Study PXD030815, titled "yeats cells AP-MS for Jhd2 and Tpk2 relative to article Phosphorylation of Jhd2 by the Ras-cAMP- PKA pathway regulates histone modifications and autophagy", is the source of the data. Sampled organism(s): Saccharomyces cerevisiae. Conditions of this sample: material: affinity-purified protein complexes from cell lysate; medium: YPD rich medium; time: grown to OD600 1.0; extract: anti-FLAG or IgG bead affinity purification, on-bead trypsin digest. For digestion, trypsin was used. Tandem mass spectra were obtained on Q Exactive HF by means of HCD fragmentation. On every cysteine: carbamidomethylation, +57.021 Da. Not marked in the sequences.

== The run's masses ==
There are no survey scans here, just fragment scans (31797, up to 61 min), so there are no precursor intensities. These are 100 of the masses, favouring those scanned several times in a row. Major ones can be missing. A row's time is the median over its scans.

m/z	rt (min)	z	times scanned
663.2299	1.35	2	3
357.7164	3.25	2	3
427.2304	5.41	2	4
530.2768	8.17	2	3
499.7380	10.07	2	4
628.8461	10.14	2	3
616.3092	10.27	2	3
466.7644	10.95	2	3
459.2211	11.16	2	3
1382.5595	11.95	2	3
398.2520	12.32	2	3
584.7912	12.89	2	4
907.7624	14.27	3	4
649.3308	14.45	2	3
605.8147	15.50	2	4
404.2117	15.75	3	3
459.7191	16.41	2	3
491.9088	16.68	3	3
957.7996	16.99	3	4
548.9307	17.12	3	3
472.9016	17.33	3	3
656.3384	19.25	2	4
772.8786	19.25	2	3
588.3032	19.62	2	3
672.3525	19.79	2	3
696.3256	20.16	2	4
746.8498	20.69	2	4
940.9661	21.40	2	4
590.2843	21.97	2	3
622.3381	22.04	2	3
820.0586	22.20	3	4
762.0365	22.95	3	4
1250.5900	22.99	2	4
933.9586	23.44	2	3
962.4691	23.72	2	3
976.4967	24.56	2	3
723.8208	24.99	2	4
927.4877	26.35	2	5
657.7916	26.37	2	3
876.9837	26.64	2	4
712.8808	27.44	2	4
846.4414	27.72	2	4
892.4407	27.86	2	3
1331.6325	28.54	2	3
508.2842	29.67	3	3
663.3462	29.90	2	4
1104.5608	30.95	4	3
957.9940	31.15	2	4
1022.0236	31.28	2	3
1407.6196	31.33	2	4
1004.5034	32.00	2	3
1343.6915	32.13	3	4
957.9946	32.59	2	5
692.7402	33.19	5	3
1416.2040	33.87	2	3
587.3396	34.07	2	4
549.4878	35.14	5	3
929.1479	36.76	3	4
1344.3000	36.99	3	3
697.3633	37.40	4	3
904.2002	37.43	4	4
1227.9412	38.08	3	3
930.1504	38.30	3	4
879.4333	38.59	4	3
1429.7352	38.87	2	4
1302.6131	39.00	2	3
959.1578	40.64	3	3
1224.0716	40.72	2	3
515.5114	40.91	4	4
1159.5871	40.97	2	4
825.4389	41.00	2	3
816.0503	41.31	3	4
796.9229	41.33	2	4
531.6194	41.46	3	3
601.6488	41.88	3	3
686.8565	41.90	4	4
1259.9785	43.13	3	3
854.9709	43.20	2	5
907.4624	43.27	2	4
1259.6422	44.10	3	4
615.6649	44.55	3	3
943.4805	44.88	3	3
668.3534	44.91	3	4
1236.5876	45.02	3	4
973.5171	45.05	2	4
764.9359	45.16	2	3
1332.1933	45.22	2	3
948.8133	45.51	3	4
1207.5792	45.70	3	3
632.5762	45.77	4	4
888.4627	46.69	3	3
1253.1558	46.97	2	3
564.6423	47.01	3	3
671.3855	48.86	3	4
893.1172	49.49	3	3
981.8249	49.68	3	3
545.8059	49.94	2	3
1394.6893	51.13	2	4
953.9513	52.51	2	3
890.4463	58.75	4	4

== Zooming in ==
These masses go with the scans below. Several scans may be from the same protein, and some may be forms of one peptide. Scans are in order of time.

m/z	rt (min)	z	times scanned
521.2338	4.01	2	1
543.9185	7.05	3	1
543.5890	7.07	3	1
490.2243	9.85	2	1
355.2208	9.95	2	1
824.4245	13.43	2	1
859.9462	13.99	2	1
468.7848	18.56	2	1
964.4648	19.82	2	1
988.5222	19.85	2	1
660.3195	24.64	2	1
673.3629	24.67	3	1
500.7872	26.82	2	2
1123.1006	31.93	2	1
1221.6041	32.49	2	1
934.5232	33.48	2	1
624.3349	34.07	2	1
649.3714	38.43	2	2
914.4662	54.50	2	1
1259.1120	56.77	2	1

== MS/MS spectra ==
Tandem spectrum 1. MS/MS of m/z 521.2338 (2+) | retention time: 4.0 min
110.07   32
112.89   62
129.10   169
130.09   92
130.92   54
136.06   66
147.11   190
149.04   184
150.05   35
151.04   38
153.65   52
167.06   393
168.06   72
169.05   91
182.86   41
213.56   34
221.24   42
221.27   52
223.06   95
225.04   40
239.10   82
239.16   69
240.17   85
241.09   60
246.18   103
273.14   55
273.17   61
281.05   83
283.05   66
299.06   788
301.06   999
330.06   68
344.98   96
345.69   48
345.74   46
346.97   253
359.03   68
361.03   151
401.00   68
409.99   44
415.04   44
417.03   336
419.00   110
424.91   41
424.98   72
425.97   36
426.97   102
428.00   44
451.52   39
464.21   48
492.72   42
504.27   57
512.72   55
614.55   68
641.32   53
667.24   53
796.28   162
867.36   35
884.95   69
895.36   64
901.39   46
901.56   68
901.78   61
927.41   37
Ranking:
1) GGGDNHEEVK [0.90]
Fragment ions:
110.07   32 "imm(H)"
112.89   62 "none"
129.10   169 "y1-H2O"
130.09   92 "y1-NH3"
130.92   54 "none"
136.06   66 "none"
147.11   190 "y1"
149.04   184 "none"
150.05   35 "none"
151.04   38 "none"
153.65   52 "none"
167.06   393 "none"
168.06   72 "none"
169.05   91 "none"
182.86   41 "none"
213.56   34 "none"
221.24   42 "none"
221.27   52 "none"
223.06   95 "none"
225.04   40 "none"
239.10   82 "none"
239.16   69 "none"
240.17   85 "none"
241.09   60 "none"
246.18   103 "y2"
273.14   55 "none"
273.17   61 "none"
281.05   83 "none"
283.05   66 "none"
299.06   788 "none"
301.06   999 "none"
330.06   68 "none"
344.98   96 "none"
345.69   48 "none"
345.74   46 "none"
346.97   253 "none"
359.03   68 "none"
361.03   151 "none"
401.00   68 "none"
409.99   44 "none"
415.04   44 "none"
417.03   336 "none"
419.00   110 "none"
424.91   41 "none"
424.98   72 "none"
425.97   36 "none"
426.97   102 "none"
428.00   44 "none"
451.52   39 "none"
464.21   48 "y8^2+"
492.72   42 "y9^2+"
504.27   57 "y4"
512.72   55 "precursor-NH3^2+"
614.55   68 "none"
641.32   53 "y5"
667.24   53 "b7"
796.28   162 "b8"
867.36   35 "a9"
884.95   69 "none"
895.36   64 "b9"
901.39   46 "none"
901.56   68 "none"
901.78   61 "none"
927.41   37 "y8"

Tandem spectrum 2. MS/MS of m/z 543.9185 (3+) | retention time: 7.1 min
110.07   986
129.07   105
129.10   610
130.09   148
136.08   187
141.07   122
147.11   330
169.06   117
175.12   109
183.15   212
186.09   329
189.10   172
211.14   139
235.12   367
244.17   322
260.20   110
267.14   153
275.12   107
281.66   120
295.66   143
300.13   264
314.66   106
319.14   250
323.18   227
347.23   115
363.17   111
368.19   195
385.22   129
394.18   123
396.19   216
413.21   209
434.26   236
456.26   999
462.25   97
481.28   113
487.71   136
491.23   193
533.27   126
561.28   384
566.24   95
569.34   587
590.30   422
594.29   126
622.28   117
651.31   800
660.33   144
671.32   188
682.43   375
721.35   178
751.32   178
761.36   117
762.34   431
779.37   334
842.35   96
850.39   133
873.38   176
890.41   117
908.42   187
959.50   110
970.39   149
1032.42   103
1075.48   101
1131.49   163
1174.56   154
Ranking:
1) VPHQQMEQGCSSLK via the M+1 peak [0.90]
Fragment ions:
110.07   986 "imm(H)"
129.07   105 "none"
129.10   610 "y1-H2O"
130.09   148 "y1-NH3"
136.08   187 "none"
141.07   122 "none"
147.11   330 "y1"
169.06   117 "none"
175.12   109 "none"
183.15   212 "none"
186.09   329 "none"
189.10   172 "none"
211.14   139 "none"
235.12   367 "none"
244.17   322 "none"
260.20   110 "y2"
267.14   153 "none"
275.12   107 "none"
281.66   120 "none"
295.66   143 "b5^2+"
300.13   264 "none"
314.66   106 "none"
319.14   250 "none"
323.18   227 "none"
347.23   115 "y3"
363.17   111 "none"
368.19   195 "none"
385.22   129 "none"
394.18   123 "HQQ internal"
396.19   216 "none"
413.21   209 "none"
434.26   236 "y4"
456.26   999 "none"
462.25   97 "b4"
481.28   113 "none"
487.71   136 "none"
491.23   193 "PHQQ internal"
533.27   126 "none"
561.28   384 "none"
566.24   95 "none"
569.34   587 "none"
590.30   422 "b5"
594.29   126 "y5"
622.28   117 "PHQQM internal"
651.31   800 "y6"
660.33   144 "none"
671.32   188 "none"
682.43   375 "none"
721.35   178 "b6"
751.32   178 "PHQQME internal"
761.36   117 "y7-H2O"
762.34   431 "y7-NH3"
779.37   334 "y7"
842.35   96 "none"
850.39   133 "b7"
873.38   176 "none"
890.41   117 "y8-H2O"
908.42   187 "y8"
959.50   110 "none"
970.39   149 "none"
1032.42   103 "none"
1075.48   101 "none"
1131.49   163 "none"
1174.56   154 "none"

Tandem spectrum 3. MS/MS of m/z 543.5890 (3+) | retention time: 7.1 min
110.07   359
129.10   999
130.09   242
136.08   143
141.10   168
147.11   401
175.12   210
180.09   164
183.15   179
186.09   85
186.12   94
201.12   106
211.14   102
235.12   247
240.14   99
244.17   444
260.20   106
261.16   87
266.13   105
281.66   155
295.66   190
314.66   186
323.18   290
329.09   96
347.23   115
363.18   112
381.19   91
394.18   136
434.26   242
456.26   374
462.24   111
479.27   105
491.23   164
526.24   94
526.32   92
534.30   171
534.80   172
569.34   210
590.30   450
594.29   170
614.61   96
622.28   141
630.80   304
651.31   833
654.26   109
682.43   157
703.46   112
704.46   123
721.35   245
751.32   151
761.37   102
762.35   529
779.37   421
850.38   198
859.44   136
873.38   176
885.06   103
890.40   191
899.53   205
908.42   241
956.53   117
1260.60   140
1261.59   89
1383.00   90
Ranking:
1) VPHQQMEQGCSSLK [0.99]
Fragment ions:
110.07   359 "imm(H)"
129.10   999 "y1-H2O"
130.09   242 "y1-NH3"
136.08   143 "none"
141.10   168 "none"
147.11   401 "y1"
175.12   210 "none"
180.09   164 "none"
183.15   179 "none"
186.09   85 "QG internal"
186.12   94 "none"
201.12   106 "SL internal"
211.14   102 "none"
235.12   247 "PH internal"
240.14   99 "none"
244.17   444 "none"
260.20   106 "y2"
261.16   87 "none"
266.13   105 "HQ internal"
281.66   155 "none"
295.66   190 "b5^2+"
314.66   186 "none"
323.18   290 "none"
329.09   96 "none"
347.23   115 "y3"
363.18   112 "PHQ internal"
381.19   91 "y7-H2O^2+"
394.18   136 "HQQ internal"
434.26   242 "y4"
456.26   374 "none"
462.24   111 "b4"
479.27   105 "none"
491.23   164 "none"
526.24   94 "none"
526.32   92 "none"
534.30   171 "none"
534.80   172 "none"
569.34   210 "none"
590.30   450 "b5"
594.29   170 "y5"
614.61   96 "none"
622.28   141 "PHQQM internal"
630.80   304 "none"
651.31   833 "y6"
654.26   109 "none"
682.43   157 "none"
703.46   112 "none"
704.46   123 "none"
721.35   245 "b6"
751.32   151 "PHQQME internal"
761.37   102 "y7-H2O"
762.35   529 "y7-NH3"
779.37   421 "y7"
850.38   198 "b7"
859.44   136 "none"
873.38   176 "none"
885.06   103 "none"
890.40   191 "y8-H2O"
899.53   205 "none"
908.42   241 "y8"
956.53   117 "none"
1260.60   140 "none"
1261.59   89 "none"
1383.00   90 "none"

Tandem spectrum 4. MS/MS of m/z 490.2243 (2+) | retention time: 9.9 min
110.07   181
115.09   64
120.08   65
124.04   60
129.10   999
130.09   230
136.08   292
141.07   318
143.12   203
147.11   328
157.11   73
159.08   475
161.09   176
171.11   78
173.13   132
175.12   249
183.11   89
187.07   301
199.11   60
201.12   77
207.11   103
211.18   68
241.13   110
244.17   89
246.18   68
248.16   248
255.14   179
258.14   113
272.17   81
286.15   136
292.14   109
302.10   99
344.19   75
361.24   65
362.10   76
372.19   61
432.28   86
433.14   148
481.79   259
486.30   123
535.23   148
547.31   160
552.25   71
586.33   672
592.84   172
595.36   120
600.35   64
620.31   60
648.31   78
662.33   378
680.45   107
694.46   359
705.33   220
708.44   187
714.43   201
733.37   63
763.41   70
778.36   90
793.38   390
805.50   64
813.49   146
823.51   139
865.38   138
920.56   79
Ranking:
1) GEMDDAITK [0.99]
Fragment ions:
110.07   181 "none"
115.09   64 "none"
120.08   65 "none"
124.04   60 "none"
129.10   999 "y1-H2O"
130.09   230 "y1-NH3"
136.08   292 "none"
141.07   318 "none"
143.12   203 "none"
147.11   328 "y1"
157.11   73 "none"
159.08   475 "a2"
161.09   176 "none"
171.11   78 "none"
173.13   132 "none"
175.12   249 "none"
183.11   89 "none"
187.07   301 "b2"
199.11   60 "none"
201.12   77 "none"
207.11   103 "none"
211.18   68 "none"
241.13   110 "none"
244.17   89 "none"
246.18   68 "none"
248.16   248 "y2"
255.14   179 "none"
258.14   113 "none"
272.17   81 "none"
286.15   136 "none"
292.14   109 "none"
302.10   99 "DDA internal"
344.19   75 "none"
361.24   65 "y3"
362.10   76 "MDD internal"
372.19   61 "none"
432.28   86 "y4"
433.14   148 "b4"
481.79   259 "none"
486.30   123 "none"
535.23   148 "none"
547.31   160 "y5"
552.25   71 "none"
586.33   672 "none"
592.84   172 "none"
595.36   120 "none"
600.35   64 "none"
620.31   60 "none"
648.31   78 "none"
662.33   378 "y6"
680.45   107 "none"
694.46   359 "none"
705.33   220 "none"
708.44   187 "none"
714.43   201 "none"
733.37   63 "none"
763.41   70 "none"
778.36   90 "none"
793.38   390 "y7"
805.50   64 "none"
813.49   146 "none"
823.51   139 "none"
865.38   138 "none"
920.56   79 "none"

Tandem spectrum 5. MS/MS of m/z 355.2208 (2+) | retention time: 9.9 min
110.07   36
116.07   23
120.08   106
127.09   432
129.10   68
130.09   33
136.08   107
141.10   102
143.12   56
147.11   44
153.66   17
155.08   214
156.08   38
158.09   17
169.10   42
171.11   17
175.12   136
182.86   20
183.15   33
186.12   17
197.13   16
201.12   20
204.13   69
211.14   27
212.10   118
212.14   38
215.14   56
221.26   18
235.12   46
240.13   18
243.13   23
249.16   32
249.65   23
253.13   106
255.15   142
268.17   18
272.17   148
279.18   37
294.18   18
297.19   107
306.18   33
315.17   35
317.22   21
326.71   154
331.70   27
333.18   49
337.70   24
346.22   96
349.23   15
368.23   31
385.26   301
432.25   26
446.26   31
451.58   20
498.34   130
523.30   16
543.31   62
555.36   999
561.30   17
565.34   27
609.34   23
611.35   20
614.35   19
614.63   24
Ranking:
1) GPGILPR [0.99]
Fragment ions:
110.07   36 "none"
116.07   23 "none"
120.08   106 "none"
127.09   432 "a2"
129.10   68 "none"
130.09   33 "none"
136.08   107 "none"
141.10   102 "none"
143.12   56 "GI-CO internal"
147.11   44 "none"
153.66   17 "none"
155.08   214 "b2"
156.08   38 "none"
158.09   17 "y1-NH3"
169.10   42 "none"
171.11   17 "GI internal"
175.12   136 "y1"
182.86   20 "none"
183.15   33 "LP-CO internal"
186.12   17 "none"
197.13   16 "none"
201.12   20 "none"
204.13   69 "none"
211.14   27 "LP internal"
212.10   118 "b3"
212.14   38 "none"
215.14   56 "none"
221.26   18 "none"
235.12   46 "none"
240.13   18 "none"
243.13   23 "none"
249.16   32 "none"
249.65   23 "none"
253.13   106 "none"
255.15   142 "y2-NH3"
268.17   18 "PGI internal"
272.17   148 "y2"
279.18   37 "none"
294.18   18 "none"
297.19   107 "none"
306.18   33 "none"
315.17   35 "none"
317.22   21 "none"
326.71   154 "y6^2+"
331.70   27 "none"
333.18   49 "none"
337.70   24 "none"
346.22   96 "precursor-H2O^2+"
349.23   15 "none"
368.23   31 "y3-NH3"
385.26   301 "y3"
432.25   26 "none"
446.26   31 "none"
451.58   20 "none"
498.34   130 "y4"
523.30   16 "none"
543.31   62 "none"
555.36   999 "y5"
561.30   17 "none"
565.34   27 "none"
609.34   23 "none"
611.35   20 "none"
614.35   19 "none"
614.63   24 "none"

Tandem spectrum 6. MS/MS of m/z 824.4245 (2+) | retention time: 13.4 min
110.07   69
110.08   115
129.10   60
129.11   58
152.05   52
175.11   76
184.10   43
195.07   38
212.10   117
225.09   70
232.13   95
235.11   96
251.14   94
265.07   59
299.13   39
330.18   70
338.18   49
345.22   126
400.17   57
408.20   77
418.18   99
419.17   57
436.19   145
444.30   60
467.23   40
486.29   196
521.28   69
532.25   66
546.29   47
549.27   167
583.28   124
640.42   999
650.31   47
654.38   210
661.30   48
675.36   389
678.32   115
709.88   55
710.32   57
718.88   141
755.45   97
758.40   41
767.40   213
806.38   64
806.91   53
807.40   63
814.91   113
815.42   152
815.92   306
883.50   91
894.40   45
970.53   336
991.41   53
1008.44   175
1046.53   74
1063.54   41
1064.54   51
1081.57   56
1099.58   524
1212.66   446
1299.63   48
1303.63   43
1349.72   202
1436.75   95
Ranking:
1) NPSHLESQDPVVLGR [0.99]
Fragment ions:
110.07   69 "none"
110.08   115 "none"
129.10   60 "none"
129.11   58 "none"
152.05   52 "none"
175.11   76 "none"
184.10   43 "none"
195.07   38 "none"
212.10   117 "none"
225.09   70 "none"
232.13   95 "none"
235.11   96 "none"
251.14   94 "none"
265.07   59 "none"
299.13   39 "none"
330.18   70 "none"
338.18   49 "SHL internal"
345.22   126 "y3"
400.17   57 "none"
408.20   77 "a4"
418.18   99 "b4-H2O"
419.17   57 "b4-NH3"
436.19   145 "b4"
444.30   60 "y4"
467.23   40 "SHLE internal"
486.29   196 "none"
521.28   69 "a5"
532.25   66 "b5-NH3"
546.29   47 "none"
549.27   167 "b5"
583.28   124 "none"
640.42   999 "y6"
650.31   47 "none"
654.38   210 "none"
661.30   48 "b6-NH3"
675.36   389 "y12^2+"
678.32   115 "b6"
709.88   55 "y13-H2O^2+"
710.32   57 "none"
718.88   141 "y13^2+"
755.45   97 "y7"
758.40   41 "y14-H2O^2+"
767.40   213 "y14^2+"
806.38   64 "none"
806.91   53 "none"
807.40   63 "none"
814.91   113 "none"
815.42   152 "precursor-H2O^2+"
815.92   306 "precursor-NH3^2+"
883.50   91 "y8"
894.40   45 "none"
970.53   336 "y9"
991.41   53 "b9-NH3"
1008.44   175 "b9"
1046.53   74 "none"
1063.54   41 "none"
1064.54   51 "none"
1081.57   56 "y10-H2O"
1099.58   524 "y10"
1212.66   446 "y11"
1299.63   48 "none"
1303.63   43 "b12"
1349.72   202 "y12"
1436.75   95 "y13"

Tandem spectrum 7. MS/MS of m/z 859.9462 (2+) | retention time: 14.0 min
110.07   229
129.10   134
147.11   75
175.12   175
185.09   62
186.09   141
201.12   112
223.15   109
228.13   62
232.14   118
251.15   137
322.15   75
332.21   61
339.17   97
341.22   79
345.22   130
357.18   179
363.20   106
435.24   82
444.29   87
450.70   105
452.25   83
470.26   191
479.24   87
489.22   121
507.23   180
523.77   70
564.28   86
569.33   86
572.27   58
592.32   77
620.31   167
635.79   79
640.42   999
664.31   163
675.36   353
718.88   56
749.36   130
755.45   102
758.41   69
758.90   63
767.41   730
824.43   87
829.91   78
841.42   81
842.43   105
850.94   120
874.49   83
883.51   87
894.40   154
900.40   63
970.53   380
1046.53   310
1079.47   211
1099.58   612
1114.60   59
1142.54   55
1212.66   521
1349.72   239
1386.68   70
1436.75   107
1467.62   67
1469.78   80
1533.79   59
Relative to scan 6, this peptide measures about 71.04 Da heavier. The peaks in common include that scan's y9, y10, y11, y12, y12^2+, y13, y13^2+ and y14^2+. Moved by the same mass: scan 6's b4 to 507.23 (b5 here), b5 to 620.31 (b6 here), b6 to 749.36 (b7 here), b9 to 1079.47 (b10 here).
Ranking:
1) ANPSHLESQDPVVLGR [0.99]
Fragment ions:
110.07   229 "imm(H)"
129.10   134 "none"
147.11   75 "none"
175.12   175 "y1"
185.09   62 "PS internal"
186.09   141 "b2"
201.12   112 "none"
223.15   109 "HL-CO internal"
228.13   62 "none"
232.14   118 "y2"
251.15   137 "HL internal"
322.15   75 "PSH internal"
332.21   61 "none"
339.17   97 "none"
341.22   79 "none"
345.22   130 "y3"
357.18   179 "none"
363.20   106 "none"
435.24   82 "PSHL internal"
444.29   87 "y4"
450.70   105 "none"
452.25   83 "none"
470.26   191 "none"
479.24   87 "a5"
489.22   121 "b5-H2O"
507.23   180 "b5"
523.77   70 "none"
564.28   86 "none"
569.33   86 "none"
572.27   58 "none"
592.32   77 "a6"
620.31   167 "b6"
635.79   79 "none"
640.42   999 "y6"
664.31   163 "none"
675.36   353 "y12^2+"
718.88   56 "y13^2+"
749.36   130 "b7"
755.45   102 "y7"
758.41   69 "y14-H2O^2+"
758.90   63 "y14-NH3^2+"
767.41   730 "y14^2+"
824.43   87 "y15^2+"
829.91   78 "none"
841.42   81 "none"
842.43   105 "none"
850.94   120 "precursor-H2O^2+"
874.49   83 "none"
883.51   87 "y8"
894.40   154 "none"
900.40   63 "none"
970.53   380 "y9"
1046.53   310 "none"
1079.47   211 "b10"
1099.58   612 "y10"
1114.60   59 "none"
1142.54   55 "none"
1212.66   521 "y11"
1349.72   239 "y12"
1386.68   70 "none"
1436.75   107 "y13"
1467.62   67 "none"
1469.78   80 "none"
1533.79   59 "y14"

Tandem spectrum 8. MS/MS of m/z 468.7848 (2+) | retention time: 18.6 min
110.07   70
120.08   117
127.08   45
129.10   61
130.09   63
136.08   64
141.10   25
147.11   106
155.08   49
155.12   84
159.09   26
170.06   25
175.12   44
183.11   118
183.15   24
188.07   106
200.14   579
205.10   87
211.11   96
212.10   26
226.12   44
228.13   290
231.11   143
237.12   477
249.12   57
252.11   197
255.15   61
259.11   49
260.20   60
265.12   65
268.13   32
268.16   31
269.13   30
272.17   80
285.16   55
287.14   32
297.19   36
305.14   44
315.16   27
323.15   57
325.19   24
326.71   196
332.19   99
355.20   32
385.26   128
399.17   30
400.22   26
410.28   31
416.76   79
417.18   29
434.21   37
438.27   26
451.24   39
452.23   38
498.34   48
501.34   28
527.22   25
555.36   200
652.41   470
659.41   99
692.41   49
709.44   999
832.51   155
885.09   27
Relative to scan 5, the neutral mass is about 227.13 Da heavier. Recurring here: scan 5's y1, y2, y3, y4, y5 and y6^2+.
Ranking:
1) NLGPGILPR [0.99]
Fragment ions:
110.07   70 "none"
120.08   117 "none"
127.08   45 "GP-CO internal"
129.10   61 "none"
130.09   63 "none"
136.08   64 "none"
141.10   25 "none"
147.11   106 "none"
155.08   49 "GP internal"
155.12   84 "none"
159.09   26 "none"
170.06   25 "none"
175.12   44 "y1"
183.11   118 "none"
183.15   24 "none"
188.07   106 "none"
200.14   579 "a2"
205.10   87 "none"
211.11   96 "b2-NH3"
212.10   26 "GPG internal"
226.12   44 "none"
228.13   290 "b2"
231.11   143 "none"
237.12   477 "none"
249.12   57 "none"
252.11   197 "none"
255.15   61 "y2-NH3"
259.11   49 "none"
260.20   60 "none"
265.12   65 "none"
268.13   32 "b3-NH3"
268.16   31 "LGP internal"
269.13   30 "none"
272.17   80 "y2"
285.16   55 "b3"
287.14   32 "none"
297.19   36 "none"
305.14   44 "none"
315.16   27 "none"
323.15   57 "none"
325.19   24 "LGPG internal"
326.71   196 "y6^2+"
332.19   99 "none"
355.20   32 "none"
385.26   128 "y3"
399.17   30 "none"
400.22   26 "none"
410.28   31 "none"
416.76   79 "none"
417.18   29 "none"
434.21   37 "none"
438.27   26 "none"
451.24   39 "none"
452.23   38 "none"
498.34   48 "y4"
501.34   28 "none"
527.22   25 "none"
555.36   200 "y5"
652.41   470 "y6"
659.41   99 "none"
692.41   49 "y7-NH3"
709.44   999 "y7"
832.51   155 "none"
885.09   27 "none"

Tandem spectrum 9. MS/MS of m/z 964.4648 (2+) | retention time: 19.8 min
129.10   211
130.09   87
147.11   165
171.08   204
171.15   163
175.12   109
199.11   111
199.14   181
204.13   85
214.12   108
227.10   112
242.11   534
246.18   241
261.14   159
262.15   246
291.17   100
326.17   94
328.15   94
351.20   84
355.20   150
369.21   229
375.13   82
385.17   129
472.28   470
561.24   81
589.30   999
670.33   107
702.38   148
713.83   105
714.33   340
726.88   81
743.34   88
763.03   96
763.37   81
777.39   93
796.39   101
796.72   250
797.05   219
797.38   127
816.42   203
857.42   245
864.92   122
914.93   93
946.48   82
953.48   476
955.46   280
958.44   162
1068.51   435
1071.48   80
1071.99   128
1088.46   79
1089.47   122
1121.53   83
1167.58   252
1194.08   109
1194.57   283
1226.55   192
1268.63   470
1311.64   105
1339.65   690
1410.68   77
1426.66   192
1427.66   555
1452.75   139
Ranking:
1) VDCTLATVDHNIPTESR [0.99]
Fragment ions:
129.10   211 "none"
130.09   87 "none"
147.11   165 "none"
171.08   204 "none"
171.15   163 "none"
175.12   109 "y1"
199.11   111 "PT internal"
199.14   181 "none"
204.13   85 "none"
214.12   108 "none"
227.10   112 "none"
242.11   534 "none"
246.18   241 "none"
261.14   159 "none"
262.15   246 "y2"
291.17   100 "none"
326.17   94 "none"
328.15   94 "PTE internal"
351.20   84 "none"
355.20   150 "none"
369.21   229 "none"
375.13   82 "b3"
385.17   129 "none"
472.28   470 "none"
561.24   81 "none"
589.30   999 "y5"
670.33   107 "none"
702.38   148 "y6"
713.83   105 "none"
714.33   340 "none"
726.88   81 "y13^2+"
743.34   88 "b7-H2O"
763.03   96 "none"
763.37   81 "none"
777.39   93 "y14^2+"
796.39   101 "none"
796.72   250 "none"
797.05   219 "none"
797.38   127 "none"
816.42   203 "y7"
857.42   245 "y15^2+"
864.92   122 "none"
914.93   93 "y16^2+"
946.48   82 "none"
953.48   476 "y8"
955.46   280 "precursor-H2O^2+"
958.44   162 "none"
1068.51   435 "y9"
1071.48   80 "none"
1071.99   128 "none"
1088.46   79 "none"
1089.47   122 "none"
1121.53   83 "none"
1167.58   252 "y10"
1194.08   109 "none"
1194.57   283 "none"
1226.55   192 "b11"
1268.63   470 "y11"
1311.64   105 "none"
1339.65   690 "none"
1410.68   77 "none"
1426.66   192 "none"
1427.66   555 "none"
1452.75   139 "y13"

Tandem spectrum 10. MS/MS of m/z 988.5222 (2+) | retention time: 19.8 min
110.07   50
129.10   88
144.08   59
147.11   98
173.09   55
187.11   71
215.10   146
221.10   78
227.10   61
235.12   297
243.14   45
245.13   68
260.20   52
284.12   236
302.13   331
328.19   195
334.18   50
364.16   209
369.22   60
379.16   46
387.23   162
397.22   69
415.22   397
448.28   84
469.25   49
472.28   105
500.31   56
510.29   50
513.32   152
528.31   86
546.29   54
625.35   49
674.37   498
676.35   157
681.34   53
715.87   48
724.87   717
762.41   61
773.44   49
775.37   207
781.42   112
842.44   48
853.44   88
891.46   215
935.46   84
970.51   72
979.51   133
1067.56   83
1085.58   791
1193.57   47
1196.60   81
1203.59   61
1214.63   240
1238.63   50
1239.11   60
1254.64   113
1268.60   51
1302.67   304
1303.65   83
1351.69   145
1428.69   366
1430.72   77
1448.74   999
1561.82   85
Ranking:
1) ATEILPHEPTNVPESTLK [0.99]
Fragment ions:
110.07   50 "imm(H)"
129.10   88 "y1-H2O"
144.08   59 "none"
147.11   98 "y1"
173.09   55 "b2"
187.11   71 "none"
215.10   146 "none"
221.10   78 "none"
227.10   61 "EP internal"
235.12   297 "PH internal"
243.14   45 "EI internal"
245.13   68 "none"
260.20   52 "y2"
284.12   236 "b3-H2O"
302.13   331 "b3"
328.19   195 "none"
334.18   50 "none"
364.16   209 "PHE internal"
369.22   60 "none"
379.16   46 "none"
387.23   162 "a4"
397.22   69 "none"
415.22   397 "b4"
448.28   84 "y4"
469.25   49 "none"
472.28   105 "none"
500.31   56 "none"
510.29   50 "b5-H2O"
513.32   152 "none"
528.31   86 "b5"
546.29   54 "none"
625.35   49 "b6"
674.37   498 "y6"
676.35   157 "y12^2+"
681.34   53 "none"
715.87   48 "y13-H2O^2+"
724.87   717 "y13^2+"
762.41   61 "b7"
773.44   49 "y7"
775.37   207 "none"
781.42   112 "y14^2+"
842.44   48 "none"
853.44   88 "none"
891.46   215 "b8"
935.46   84 "none"
970.51   72 "none"
979.51   133 "precursor-H2O^2+"
1067.56   83 "y10-H2O"
1085.58   791 "y10"
1193.57   47 "none"
1196.60   81 "none"
1203.59   61 "b11"
1214.63   240 "y11"
1238.63   50 "none"
1239.11   60 "none"
1254.64   113 "none"
1268.60   51 "none"
1302.67   304 "b12"
1303.65   83 "none"
1351.69   145 "y12"
1428.69   366 "none"
1430.72   77 "y13-H2O"
1448.74   999 "y13"
1561.82   85 "y14"

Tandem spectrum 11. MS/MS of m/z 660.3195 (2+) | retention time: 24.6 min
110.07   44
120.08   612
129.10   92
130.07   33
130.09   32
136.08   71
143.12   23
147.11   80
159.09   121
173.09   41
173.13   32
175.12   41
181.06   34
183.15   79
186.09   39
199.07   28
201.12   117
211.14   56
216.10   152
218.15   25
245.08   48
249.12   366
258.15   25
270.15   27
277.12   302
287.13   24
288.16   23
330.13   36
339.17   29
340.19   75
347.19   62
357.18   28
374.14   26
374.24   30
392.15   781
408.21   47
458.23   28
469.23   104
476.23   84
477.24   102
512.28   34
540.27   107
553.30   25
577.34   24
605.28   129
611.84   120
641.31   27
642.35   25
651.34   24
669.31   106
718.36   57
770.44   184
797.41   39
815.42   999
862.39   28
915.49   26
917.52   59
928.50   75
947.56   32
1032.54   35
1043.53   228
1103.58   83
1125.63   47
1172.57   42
Ranking:
1) FEDIPIEEAEK [0.99]
Fragment ions:
110.07   44 "none"
120.08   612 "imm(F)"
129.10   92 "y1-H2O"
130.07   33 "none"
130.09   32 "y1-NH3"
136.08   71 "none"
143.12   23 "none"
147.11   80 "y1"
159.09   121 "none"
173.09   41 "none"
173.13   32 "none"
175.12   41 "none"
181.06   34 "none"
183.15   79 "IP-CO internal"
186.09   39 "none"
199.07   28 "none"
201.12   117 "none"
211.14   56 "IP internal"
216.10   152 "none"
218.15   25 "none"
245.08   48 "ED internal"
249.12   366 "a2"
258.15   25 "y2-H2O"
270.15   27 "none"
277.12   302 "b2"
287.13   24 "none"
288.16   23 "none"
330.13   36 "EEA internal"
339.17   29 "none"
340.19   75 "PIE internal"
347.19   62 "y3"
357.18   28 "none"
374.14   26 "b3-H2O"
374.24   30 "none"
392.15   781 "b3"
408.21   47 "y7^2+"
458.23   28 "y4-H2O"
469.23   104 "PIEE internal"
476.23   84 "y4"
477.24   102 "none"
512.28   34 "none"
540.27   107 "PIEEA internal"
553.30   25 "none"
577.34   24 "none"
605.28   129 "y5"
611.84   120 "none"
641.31   27 "none"
642.35   25 "none"
651.34   24 "none"
669.31   106 "PIEEAE internal"
718.36   57 "y6"
770.44   184 "none"
797.41   39 "y7-H2O"
815.42   999 "y7"
862.39   28 "none"
915.49   26 "none"
917.52   59 "none"
928.50   75 "y8"
947.56   32 "none"
1032.54   35 "none"
1043.53   228 "y9"
1103.58   83 "none"
1125.63   47 "none"
1172.57   42 "y10"

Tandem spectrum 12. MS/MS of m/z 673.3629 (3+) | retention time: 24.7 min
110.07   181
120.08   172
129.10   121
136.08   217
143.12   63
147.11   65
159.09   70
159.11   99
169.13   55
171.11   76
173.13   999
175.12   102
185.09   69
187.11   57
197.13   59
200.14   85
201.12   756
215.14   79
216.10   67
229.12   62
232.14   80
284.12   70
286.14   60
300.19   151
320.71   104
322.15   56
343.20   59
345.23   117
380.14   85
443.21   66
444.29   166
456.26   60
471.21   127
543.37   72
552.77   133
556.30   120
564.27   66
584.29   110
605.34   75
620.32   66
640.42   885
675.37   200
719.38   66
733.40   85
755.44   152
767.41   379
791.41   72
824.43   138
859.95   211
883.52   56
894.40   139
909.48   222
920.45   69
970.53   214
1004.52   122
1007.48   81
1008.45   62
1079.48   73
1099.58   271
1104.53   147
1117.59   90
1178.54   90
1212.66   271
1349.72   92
Relative to scan 7, the neutral mass is about 299.19 Da heavier. The peaks in common include scan 7's y7, y9, y10, y11, y12, y12^2+, y14^2+ and y15^2+.
Ranking:
1) SLVANPSHLESQDPVVLGR [0.99]
Fragment ions:
110.07   181 "imm(H)"
120.08   172 "none"
129.10   121 "none"
136.08   217 "none"
143.12   63 "VA-CO internal"
147.11   65 "none"
159.09   70 "none"
159.11   99 "none"
169.13   55 "PV-CO internal"
171.11   76 "VA internal"
173.13   999 "a2"
175.12   102 "y1"
185.09   69 "PS internal"
187.11   57 "none"
197.13   59 "PV internal"
200.14   85 "none"
201.12   756 "b2"
215.14   79 "none"
216.10   67 "SQ internal"
229.12   62 "none"
232.14   80 "y2"
284.12   70 "none"
286.14   60 "none"
300.19   151 "b3"
320.71   104 "y6^2+"
322.15   56 "PSH internal"
343.20   59 "none"
345.23   117 "y3"
380.14   85 "none"
443.21   66 "none"
444.29   166 "y4"
456.26   60 "none"
471.21   127 "none"
543.37   72 "none"
552.77   133 "none"
556.30   120 "none"
564.27   66 "none"
584.29   110 "none"
605.34   75 "none"
620.32   66 "none"
640.42   885 "y6"
675.37   200 "y12^2+"
719.38   66 "none"
733.40   85 "none"
755.44   152 "y7"
767.41   379 "y14^2+"
791.41   72 "none"
824.43   138 "y15^2+"
859.95   211 "y16^2+"
883.52   56 "none"
894.40   139 "none"
909.48   222 "y17^2+"
920.45   69 "none"
970.53   214 "y9"
1004.52   122 "none"
1007.48   81 "none"
1008.45   62 "none"
1079.48   73 "none"
1099.58   271 "y10"
1104.53   147 "none"
1117.59   90 "none"
1178.54   90 "none"
1212.66   271 "y11"
1349.72   92 "y12"

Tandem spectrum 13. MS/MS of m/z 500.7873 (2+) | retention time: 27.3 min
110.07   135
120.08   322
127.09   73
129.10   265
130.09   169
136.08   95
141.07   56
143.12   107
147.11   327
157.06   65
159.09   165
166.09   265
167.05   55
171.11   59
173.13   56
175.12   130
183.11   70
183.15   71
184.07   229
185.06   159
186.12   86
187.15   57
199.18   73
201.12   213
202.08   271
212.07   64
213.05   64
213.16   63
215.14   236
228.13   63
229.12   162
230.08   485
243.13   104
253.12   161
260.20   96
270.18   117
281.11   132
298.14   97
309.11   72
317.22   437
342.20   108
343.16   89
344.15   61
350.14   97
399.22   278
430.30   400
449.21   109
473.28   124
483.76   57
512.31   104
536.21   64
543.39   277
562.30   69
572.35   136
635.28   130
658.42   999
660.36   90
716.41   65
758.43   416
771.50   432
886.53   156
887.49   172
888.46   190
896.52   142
Ranking:
1) NDIDIIGIK [0.99]
Fragment ions:
110.07   135 "none"
120.08   322 "none"
127.09   73 "none"
129.10   265 "y1-H2O"
130.09   169 "y1-NH3"
136.08   95 "none"
141.07   56 "none"
143.12   107 "none"
147.11   327 "y1"
157.06   65 "none"
159.09   165 "none"
166.09   265 "none"
167.05   55 "none"
171.11   59 "none"
173.13   56 "none"
175.12   130 "none"
183.11   70 "none"
183.15   71 "none"
184.07   229 "none"
185.06   159 "none"
186.12   86 "none"
187.15   57 "none"
199.18   73 "none"
201.12   213 "none"
202.08   271 "a2"
212.07   64 "b2-H2O"
213.05   64 "b2-NH3"
213.16   63 "none"
215.14   236 "none"
228.13   63 "none"
229.12   162 "none"
230.08   485 "b2"
243.13   104 "none"
253.12   161 "none"
260.20   96 "y2"
270.18   117 "none"
281.11   132 "none"
298.14   97 "none"
309.11   72 "none"
317.22   437 "y3"
342.20   108 "IDI internal"
343.16   89 "b3"
344.15   61 "DID internal"
350.14   97 "none"
399.22   278 "DIIG internal"
430.30   400 "y4"
449.21   109 "none"
473.28   124 "none"
483.76   57 "none"
512.31   104 "none"
536.21   64 "none"
543.39   277 "y5"
562.30   69 "none"
572.35   136 "none"
635.28   130 "none"
658.42   999 "y6"
660.36   90 "none"
716.41   65 "none"
758.43   416 "none"
771.50   432 "y7"
886.53   156 "y8"
887.49   172 "none"
888.46   190 "none"
896.52   142 "none"

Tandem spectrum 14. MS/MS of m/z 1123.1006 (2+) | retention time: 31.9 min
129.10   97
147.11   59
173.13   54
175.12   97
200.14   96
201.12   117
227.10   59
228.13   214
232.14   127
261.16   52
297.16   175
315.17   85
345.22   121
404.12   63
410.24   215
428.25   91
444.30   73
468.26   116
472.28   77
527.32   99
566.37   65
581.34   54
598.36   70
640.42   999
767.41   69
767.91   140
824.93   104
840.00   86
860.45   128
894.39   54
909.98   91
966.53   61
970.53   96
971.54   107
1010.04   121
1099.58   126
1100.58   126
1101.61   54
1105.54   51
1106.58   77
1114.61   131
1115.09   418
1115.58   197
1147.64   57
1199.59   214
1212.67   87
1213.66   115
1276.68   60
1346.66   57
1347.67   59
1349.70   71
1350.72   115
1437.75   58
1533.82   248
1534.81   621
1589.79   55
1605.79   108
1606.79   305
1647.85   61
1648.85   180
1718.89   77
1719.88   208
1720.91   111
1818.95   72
Against scan 12, the neutral mass is about 227.12 Da heavier. The peaks in common include that scan's y3, y4, y6, y9, y10, y11, y12 and y14^2+. Shifted by that mass: scan 12's b2 to 428.25 (b4 here), b3 to 527.32 (b5 here).
Ranking:
1) NLSLVANPSHLESQDPVVLGR [0.99]
Fragment ions:
129.10   97 "none"
147.11   59 "none"
173.13   54 "LS-CO internal"
175.12   97 "y1"
200.14   96 "a2"
201.12   117 "LS internal"
227.10   59 "none"
228.13   214 "b2"
232.14   127 "y2"
261.16   52 "none"
297.16   175 "b3-H2O"
315.17   85 "b3"
345.22   121 "y3"
404.12   63 "none"
410.24   215 "b4-H2O"
428.25   91 "b4"
444.30   73 "y4"
468.26   116 "none"
472.28   77 "none"
527.32   99 "b5"
566.37   65 "none"
581.34   54 "b6-NH3"
598.36   70 "b6"
640.42   999 "y6"
767.41   69 "y14^2+"
767.91   140 "none"
824.93   104 "none"
840.00   86 "none"
860.45   128 "none"
894.39   54 "none"
909.98   91 "none"
966.53   61 "none"
970.53   96 "y9"
971.54   107 "y9 isotope"
1010.04   121 "none"
1099.58   126 "y10"
1100.58   126 "y10 isotope"
1101.61   54 "none"
1105.54   51 "none"
1106.58   77 "none"
1114.61   131 "none"
1115.09   418 "none"
1115.58   197 "none"
1147.64   57 "none"
1199.59   214 "none"
1212.67   87 "y11"
1213.66   115 "y11 isotope"
1276.68   60 "none"
1346.66   57 "none"
1347.67   59 "none"
1349.70   71 "y12"
1350.72   115 "y12 isotope"
1437.75   58 "none"
1533.82   248 "y14"
1534.81   621 "none"
1589.79   55 "none"
1605.79   108 "b15"
1606.79   305 "none"
1647.85   61 "y15"
1648.85   180 "none"
1718.89   77 "y16"
1719.88   208 "none"
1720.91   111 "none"
1818.95   72 "none"

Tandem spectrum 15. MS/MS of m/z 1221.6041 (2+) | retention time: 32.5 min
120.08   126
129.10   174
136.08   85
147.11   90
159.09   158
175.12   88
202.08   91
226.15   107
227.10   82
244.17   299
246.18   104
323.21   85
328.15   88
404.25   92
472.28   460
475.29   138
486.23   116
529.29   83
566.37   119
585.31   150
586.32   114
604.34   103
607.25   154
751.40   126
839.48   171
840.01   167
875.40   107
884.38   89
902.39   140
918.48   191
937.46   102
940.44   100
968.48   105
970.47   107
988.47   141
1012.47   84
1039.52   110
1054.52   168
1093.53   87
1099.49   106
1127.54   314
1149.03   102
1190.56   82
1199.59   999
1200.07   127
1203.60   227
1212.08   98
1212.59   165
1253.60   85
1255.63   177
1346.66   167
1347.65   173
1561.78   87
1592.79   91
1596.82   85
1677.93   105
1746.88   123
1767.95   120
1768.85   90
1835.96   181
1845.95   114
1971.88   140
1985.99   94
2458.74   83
Ranking:
1) SNYNQPQELIKPNWDEELPK [0.90]
Fragment ions:
120.08   126 "none"
129.10   174 "y1-H2O"
136.08   85 "imm(Y)"
147.11   90 "y1"
159.09   158 "imm(W)"
175.12   88 "none"
202.08   91 "b2"
226.15   107 "y2-H2O"
227.10   82 "none"
244.17   299 "y2"
246.18   104 "none"
323.21   85 "none"
328.15   88 "none"
404.25   92 "none"
472.28   460 "none"
475.29   138 "none"
486.23   116 "none"
529.29   83 "none"
566.37   119 "none"
585.31   150 "none"
586.32   114 "none"
604.34   103 "none"
607.25   154 "b5"
751.40   126 "none"
839.48   171 "none"
840.01   167 "none"
875.40   107 "none"
884.38   89 "none"
902.39   140 "none"
918.48   191 "y15^2+"
937.46   102 "none"
940.44   100 "none"
968.48   105 "none"
970.47   107 "none"
988.47   141 "none"
1012.47   84 "y8-H2O"
1039.52   110 "none"
1054.52   168 "none"
1093.53   87 "none"
1099.49   106 "none"
1127.54   314 "y9"
1149.03   102 "none"
1190.56   82 "none"
1199.59   999 "none"
1200.07   127 "none"
1203.60   227 "none"
1212.08   98 "none"
1212.59   165 "precursor-H2O^2+"
1253.60   85 "none"
1255.63   177 "y10"
1346.66   167 "none"
1347.65   173 "none"
1561.78   87 "none"
1592.79   91 "none"
1596.82   85 "none"
1677.93   105 "none"
1746.88   123 "none"
1767.95   120 "none"
1768.85   90 "none"
1835.96   181 "y15"
1845.95   114 "none"
1971.88   140 "none"
1985.99   94 "none"
2458.74   83 "none"

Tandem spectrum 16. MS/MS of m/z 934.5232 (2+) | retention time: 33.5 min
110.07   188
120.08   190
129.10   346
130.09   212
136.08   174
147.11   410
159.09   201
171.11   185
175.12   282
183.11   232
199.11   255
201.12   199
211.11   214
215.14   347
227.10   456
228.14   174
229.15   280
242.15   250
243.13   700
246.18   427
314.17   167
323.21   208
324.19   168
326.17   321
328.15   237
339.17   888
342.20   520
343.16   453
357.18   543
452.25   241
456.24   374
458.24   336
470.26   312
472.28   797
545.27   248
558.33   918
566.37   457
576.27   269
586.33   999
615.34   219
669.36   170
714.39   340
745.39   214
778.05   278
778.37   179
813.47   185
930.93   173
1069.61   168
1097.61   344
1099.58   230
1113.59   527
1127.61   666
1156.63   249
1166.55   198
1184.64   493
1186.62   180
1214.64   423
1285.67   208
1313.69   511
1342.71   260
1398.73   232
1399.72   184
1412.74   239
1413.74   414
Ranking:
1) EVKLLESGGGLVQPGGSLK [0.80]
2) EVLKLESGGGLVQPGGSLK [0.10]
Fragment ions (top candidate):
110.07   188 "none"
120.08   190 "none"
129.10   346 "y1-H2O"
130.09   212 "y1-NH3"
136.08   174 "none"
147.11   410 "y1"
159.09   201 "none"
171.11   185 "none"
175.12   282 "none"
183.11   232 "none"
199.11   255 "none"
201.12   199 "a2"
211.11   214 "b2-H2O"
215.14   347 "none"
227.10   456 "none"
228.14   174 "none"
229.15   280 "none"
242.15   250 "none"
243.13   700 "none"
246.18   427 "none"
314.17   167 "none"
323.21   208 "none"
324.19   168 "none"
326.17   321 "none"
328.15   237 "none"
339.17   888 "none"
342.20   520 "none"
343.16   453 "none"
357.18   543 "none"
452.25   241 "none"
456.24   374 "none"
458.24   336 "none"
470.26   312 "none"
472.28   797 "none"
545.27   248 "none"
558.33   918 "y6"
566.37   457 "none"
576.27   269 "none"
586.33   999 "none"
615.34   219 "none"
669.36   170 "y7-NH3"
714.39   340 "none"
745.39   214 "none"
778.05   278 "none"
778.37   179 "none"
813.47   185 "none"
930.93   173 "none"
1069.61   168 "y12"
1097.61   344 "none"
1099.58   230 "none"
1113.59   527 "none"
1127.61   666 "none"
1156.63   249 "y13"
1166.55   198 "none"
1184.64   493 "none"
1186.62   180 "none"
1214.64   423 "none"
1285.67   208 "y14"
1313.69   511 "none"
1342.71   260 "none"
1398.73   232 "none"
1399.72   184 "none"
1412.74   239 "none"
1413.74   414 "none"

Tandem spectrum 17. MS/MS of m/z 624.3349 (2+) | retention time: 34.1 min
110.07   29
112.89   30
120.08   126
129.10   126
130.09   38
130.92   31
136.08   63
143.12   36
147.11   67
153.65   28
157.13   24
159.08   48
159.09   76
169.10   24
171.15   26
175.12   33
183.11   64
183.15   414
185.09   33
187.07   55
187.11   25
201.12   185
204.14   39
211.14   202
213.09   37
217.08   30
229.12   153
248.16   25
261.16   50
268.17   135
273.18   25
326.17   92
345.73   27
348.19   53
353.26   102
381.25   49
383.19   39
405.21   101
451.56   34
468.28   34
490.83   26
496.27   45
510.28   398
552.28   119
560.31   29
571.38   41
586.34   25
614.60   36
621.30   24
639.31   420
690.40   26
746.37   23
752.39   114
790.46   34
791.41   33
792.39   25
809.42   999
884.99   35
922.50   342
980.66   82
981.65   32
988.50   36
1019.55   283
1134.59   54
Ranking:
1) IDPLGISFGSNK [0.99]
Fragment ions:
110.07   29 "none"
112.89   30 "none"
120.08   126 "imm(F)"
129.10   126 "y1-H2O"
130.09   38 "y1-NH3"
130.92   31 "none"
136.08   63 "none"
143.12   36 "none"
147.11   67 "y1"
153.65   28 "none"
157.13   24 "none"
159.08   48 "none"
159.09   76 "none"
169.10   24 "none"
171.15   26 "none"
175.12   33 "none"
183.11   64 "none"
183.15   414 "PL-CO internal"
185.09   33 "DP-CO internal"
187.07   55 "none"
187.11   25 "none"
201.12   185 "a2"
204.14   39 "none"
211.14   202 "PL internal"
213.09   37 "DP internal"
217.08   30 "none"
229.12   153 "b2"
248.16   25 "none"
261.16   50 "y2"
268.17   135 "PLG internal"
273.18   25 "none"
326.17   92 "b3"
345.73   27 "none"
348.19   53 "y3"
353.26   102 "none"
381.25   49 "PLGI internal"
383.19   39 "DPLG internal"
405.21   101 "y4"
451.56   34 "none"
468.28   34 "a5"
490.83   26 "none"
496.27   45 "b5"
510.28   398 "y10^2+"
552.28   119 "y5"
560.31   29 "none"
571.38   41 "none"
586.34   25 "none"
614.60   36 "none"
621.30   24 "y6-H2O"
639.31   420 "y6"
690.40   26 "none"
746.37   23 "none"
752.39   114 "y7"
790.46   34 "none"
791.41   33 "y8-H2O"
792.39   25 "y8-NH3"
809.42   999 "y8"
884.99   35 "none"
922.50   342 "y9"
980.66   82 "none"
981.65   32 "none"
988.50   36 "none"
1019.55   283 "y10"
1134.59   54 "y11"

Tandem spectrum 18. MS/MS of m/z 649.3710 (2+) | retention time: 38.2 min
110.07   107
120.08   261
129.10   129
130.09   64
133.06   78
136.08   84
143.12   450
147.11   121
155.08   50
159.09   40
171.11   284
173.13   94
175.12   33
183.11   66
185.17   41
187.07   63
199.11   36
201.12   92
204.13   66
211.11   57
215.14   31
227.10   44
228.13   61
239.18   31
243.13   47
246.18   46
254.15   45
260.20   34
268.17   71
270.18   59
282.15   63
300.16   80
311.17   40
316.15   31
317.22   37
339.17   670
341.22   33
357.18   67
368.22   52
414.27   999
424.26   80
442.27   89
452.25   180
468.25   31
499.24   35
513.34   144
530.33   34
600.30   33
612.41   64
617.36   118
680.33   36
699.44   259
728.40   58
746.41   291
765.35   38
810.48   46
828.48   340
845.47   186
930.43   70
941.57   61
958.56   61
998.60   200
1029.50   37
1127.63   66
Ranking:
1) GLEGLESVVPGIK [0.99]
Fragment ions:
110.07   107 "none"
120.08   261 "none"
129.10   129 "y1-H2O"
130.09   64 "y1-NH3"
133.06   78 "none"
136.08   84 "none"
143.12   450 "a2"
147.11   121 "y1"
155.08   50 "PG internal"
159.09   40 "none"
171.11   284 "b2"
173.13   94 "none"
175.12   33 "none"
183.11   66 "none"
185.17   41 "none"
187.07   63 "EG internal"
199.11   36 "none"
201.12   92 "none"
204.13   66 "none"
211.11   57 "none"
215.14   31 "LE-CO internal"
227.10   44 "none"
228.13   61 "none"
239.18   31 "none"
243.13   47 "LE internal"
246.18   46 "none"
254.15   45 "VPG internal"
260.20   34 "y2"
268.17   71 "PGI internal"
270.18   59 "none"
282.15   63 "b3-H2O"
300.16   80 "b3"
311.17   40 "none"
316.15   31 "ESV internal"
317.22   37 "y3"
339.17   670 "b4-H2O"
341.22   33 "y7-H2O^2+"
357.18   67 "b4"
368.22   52 "none"
414.27   999 "y4"
424.26   80 "none"
442.27   89 "none"
452.25   180 "b5-H2O"
468.25   31 "none"
499.24   35 "none"
513.34   144 "y5"
530.33   34 "none"
600.30   33 "none"
612.41   64 "y6"
617.36   118 "none"
680.33   36 "none"
699.44   259 "y7"
728.40   58 "none"
746.41   291 "none"
765.35   38 "none"
810.48   46 "y8-H2O"
828.48   340 "y8"
845.47   186 "none"
930.43   70 "none"
941.57   61 "y9"
958.56   61 "none"
998.60   200 "y10"
1029.50   37 "none"
1127.63   66 "y11"

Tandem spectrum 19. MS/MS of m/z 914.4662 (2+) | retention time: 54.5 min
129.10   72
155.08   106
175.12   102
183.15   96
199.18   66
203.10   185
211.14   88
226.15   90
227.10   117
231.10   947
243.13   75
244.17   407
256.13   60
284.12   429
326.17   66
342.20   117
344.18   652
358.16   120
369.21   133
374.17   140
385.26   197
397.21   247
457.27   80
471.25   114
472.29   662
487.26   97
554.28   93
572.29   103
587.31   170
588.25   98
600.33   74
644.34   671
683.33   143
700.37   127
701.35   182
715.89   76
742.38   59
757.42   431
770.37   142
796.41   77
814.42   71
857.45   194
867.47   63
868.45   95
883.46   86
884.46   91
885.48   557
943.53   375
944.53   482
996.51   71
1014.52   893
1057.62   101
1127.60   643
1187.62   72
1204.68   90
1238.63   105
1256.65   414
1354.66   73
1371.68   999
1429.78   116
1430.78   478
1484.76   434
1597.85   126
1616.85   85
Ranking:
1) TELLDELEQLGDSPIR [0.99]
Fragment ions:
129.10   72 "none"
155.08   106 "none"
175.12   102 "y1"
183.15   96 "PI-CO internal"
199.18   66 "none"
203.10   185 "a2"
211.14   88 "PI internal"
226.15   90 "none"
227.10   117 "none"
231.10   947 "b2"
243.13   75 "EL internal"
244.17   407 "none"
256.13   60 "none"
284.12   429 "none"
326.17   66 "b3-H2O"
342.20   117 "LLD internal"
344.18   652 "b3"
358.16   120 "LDE internal"
369.21   133 "none"
374.17   140 "none"
385.26   197 "y3"
397.21   247 "none"
457.27   80 "b4"
471.25   114 "ELLD internal"
472.29   662 "y4"
487.26   97 "none"
554.28   93 "b5-H2O"
572.29   103 "b5"
587.31   170 "y5"
588.25   98 "none"
600.33   74 "none"
644.34   671 "y6"
683.33   143 "b6-H2O"
700.37   127 "none"
701.35   182 "none"
715.89   76 "none"
742.38   59 "none"
757.42   431 "y7"
770.37   142 "none"
796.41   77 "b7-H2O"
814.42   71 "b7"
857.45   194 "none"
867.47   63 "y8-H2O"
868.45   95 "y8-NH3"
883.46   86 "none"
884.46   91 "none"
885.48   557 "y8"
943.53   375 "none"
944.53   482 "none"
996.51   71 "y9-H2O"
1014.52   893 "y9"
1057.62   101 "none"
1127.60   643 "y10"
1187.62   72 "none"
1204.68   90 "none"
1238.63   105 "y11-H2O"
1256.65   414 "y11"
1354.66   73 "none"
1371.68   999 "y12"
1429.78   116 "none"
1430.78   478 "none"
1484.76   434 "y13"
1597.85   126 "y14"
1616.85   85 "none"

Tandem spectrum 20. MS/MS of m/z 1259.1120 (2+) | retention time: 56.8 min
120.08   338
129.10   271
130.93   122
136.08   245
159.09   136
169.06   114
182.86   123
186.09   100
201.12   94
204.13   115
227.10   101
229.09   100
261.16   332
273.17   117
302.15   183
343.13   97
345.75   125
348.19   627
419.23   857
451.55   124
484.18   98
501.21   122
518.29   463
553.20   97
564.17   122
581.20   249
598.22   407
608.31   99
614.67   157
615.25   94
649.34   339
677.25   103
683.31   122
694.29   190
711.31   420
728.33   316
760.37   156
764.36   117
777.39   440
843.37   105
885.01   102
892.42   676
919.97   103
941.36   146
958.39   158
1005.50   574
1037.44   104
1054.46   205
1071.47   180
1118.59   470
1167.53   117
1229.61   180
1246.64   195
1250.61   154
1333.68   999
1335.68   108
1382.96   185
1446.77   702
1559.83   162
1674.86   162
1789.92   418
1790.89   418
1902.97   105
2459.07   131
Ranking:
1) SGQNNNIDDILSQLLDQMVASGGK [0.99]
Fragment ions:
120.08   338 "none"
129.10   271 "y1-H2O"
130.93   122 "none"
136.08   245 "none"
159.09   136 "none"
169.06   114 "none"
182.86   123 "none"
186.09   100 "GQ internal"
201.12   94 "LS internal"
204.13   115 "y2"
227.10   101 "none"
229.09   100 "NN internal"
261.16   332 "y3"
273.17   117 "none"
302.15   183 "none"
343.13   97 "none"
345.75   125 "none"
348.19   627 "y4"
419.23   857 "y5"
451.55   124 "none"
484.18   98 "b5-NH3"
501.21   122 "b5"
518.29   463 "y6"
553.20   97 "none"
564.17   122 "none"
581.20   249 "none"
598.22   407 "b6-NH3"
608.31   99 "none"
614.67   157 "none"
615.25   94 "b6"
649.34   339 "y7"
677.25   103 "none"
683.31   122 "none"
694.29   190 "none"
711.31   420 "b7-NH3"
728.33   316 "b7"
760.37   156 "y8-NH3"
764.36   117 "none"
777.39   440 "y8"
843.37   105 "b8"
885.01   102 "none"
892.42   676 "y9"
919.97   103 "none"
941.36   146 "b9-NH3"
958.39   158 "b9"
1005.50   574 "y10"
1037.44   104 "none"
1054.46   205 "b10-NH3"
1071.47   180 "b10"
1118.59   470 "y11"
1167.53   117 "b11-NH3"
1229.61   180 "y12-NH3"
1246.64   195 "y12"
1250.61   154 "precursor-NH3^2+"
1333.68   999 "y13"
1335.68   108 "none"
1382.96   185 "none"
1446.77   702 "y14"
1559.83   162 "y15"
1674.86   162 "y16"
1789.92   418 "y17"
1790.89   418 "none"
1902.97   105 "y18"
2459.07   131 "none"

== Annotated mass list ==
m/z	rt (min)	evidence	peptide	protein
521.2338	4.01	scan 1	GGGDNHEEVK	CDC37
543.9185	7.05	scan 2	VPHQQMEQGCSSLK via the M+1 peak	PEX19
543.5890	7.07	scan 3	VPHQQMEQGCSSLK	PEX19
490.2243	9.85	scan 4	GEMDDAITK	PEX19
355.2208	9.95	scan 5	GPGILPR	KGD1
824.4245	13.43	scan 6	NPSHLESQDPVVLGR	KGD1
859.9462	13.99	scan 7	ANPSHLESQDPVVLGR	KGD1
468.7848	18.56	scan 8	NLGPGILPR	KGD1
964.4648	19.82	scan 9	VDCTLATVDHNIPTESR	LEU1
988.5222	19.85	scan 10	ATEILPHEPTNVPESTLK	KGD1
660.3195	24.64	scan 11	FEDIPIEEAEK	CDC37
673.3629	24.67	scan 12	SLVANPSHLESQDPVVLGR	KGD1
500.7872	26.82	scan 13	NDIDIIGIK	CDC37
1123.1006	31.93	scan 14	NLSLVANPSHLESQDPVVLGR	KGD1
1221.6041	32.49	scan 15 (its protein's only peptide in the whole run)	SNYNQPQELIKPNWDEELPK	DBP2 (rests on one peptide)
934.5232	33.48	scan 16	EVKLLESGGGLVQPGGSLK (uncertain)	-
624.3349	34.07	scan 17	IDPLGISFGSNK	KGD1
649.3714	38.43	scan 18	GLEGLESVVPGIK	KGD1
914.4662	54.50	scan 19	TELLDELEQLGDSPIR	PEX19
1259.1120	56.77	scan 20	SGQNNNIDDILSQLLDQMVASGGK	PEX19

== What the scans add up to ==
- Scans 1, 11 and 13: 3 peptides of Hsp90 co-chaperone Cdc37 (CDC37, P06101). These scans cover residues 431-441, 447-455 and 490-499 of its 506 residues.
- Scans 2, 3, 4, 19 and 20: 4 peptides of Peroxisomal membrane protein import receptor PEX19 (PEX19, Q07418). These scans cover residues 110-123, 171-194, 206-214 and 285-300 of its 342 residues.
- Scans 5, 6, 7, 8, 10, 12, 14, 17 and 18: 9 peptides of 2-oxoglutarate dehydrogenase, mitochondrial (KGD1, P20967). These scans cover residues 142-153, 178-186, 273-285, 361-381 and 593-610 of its 1014 residues.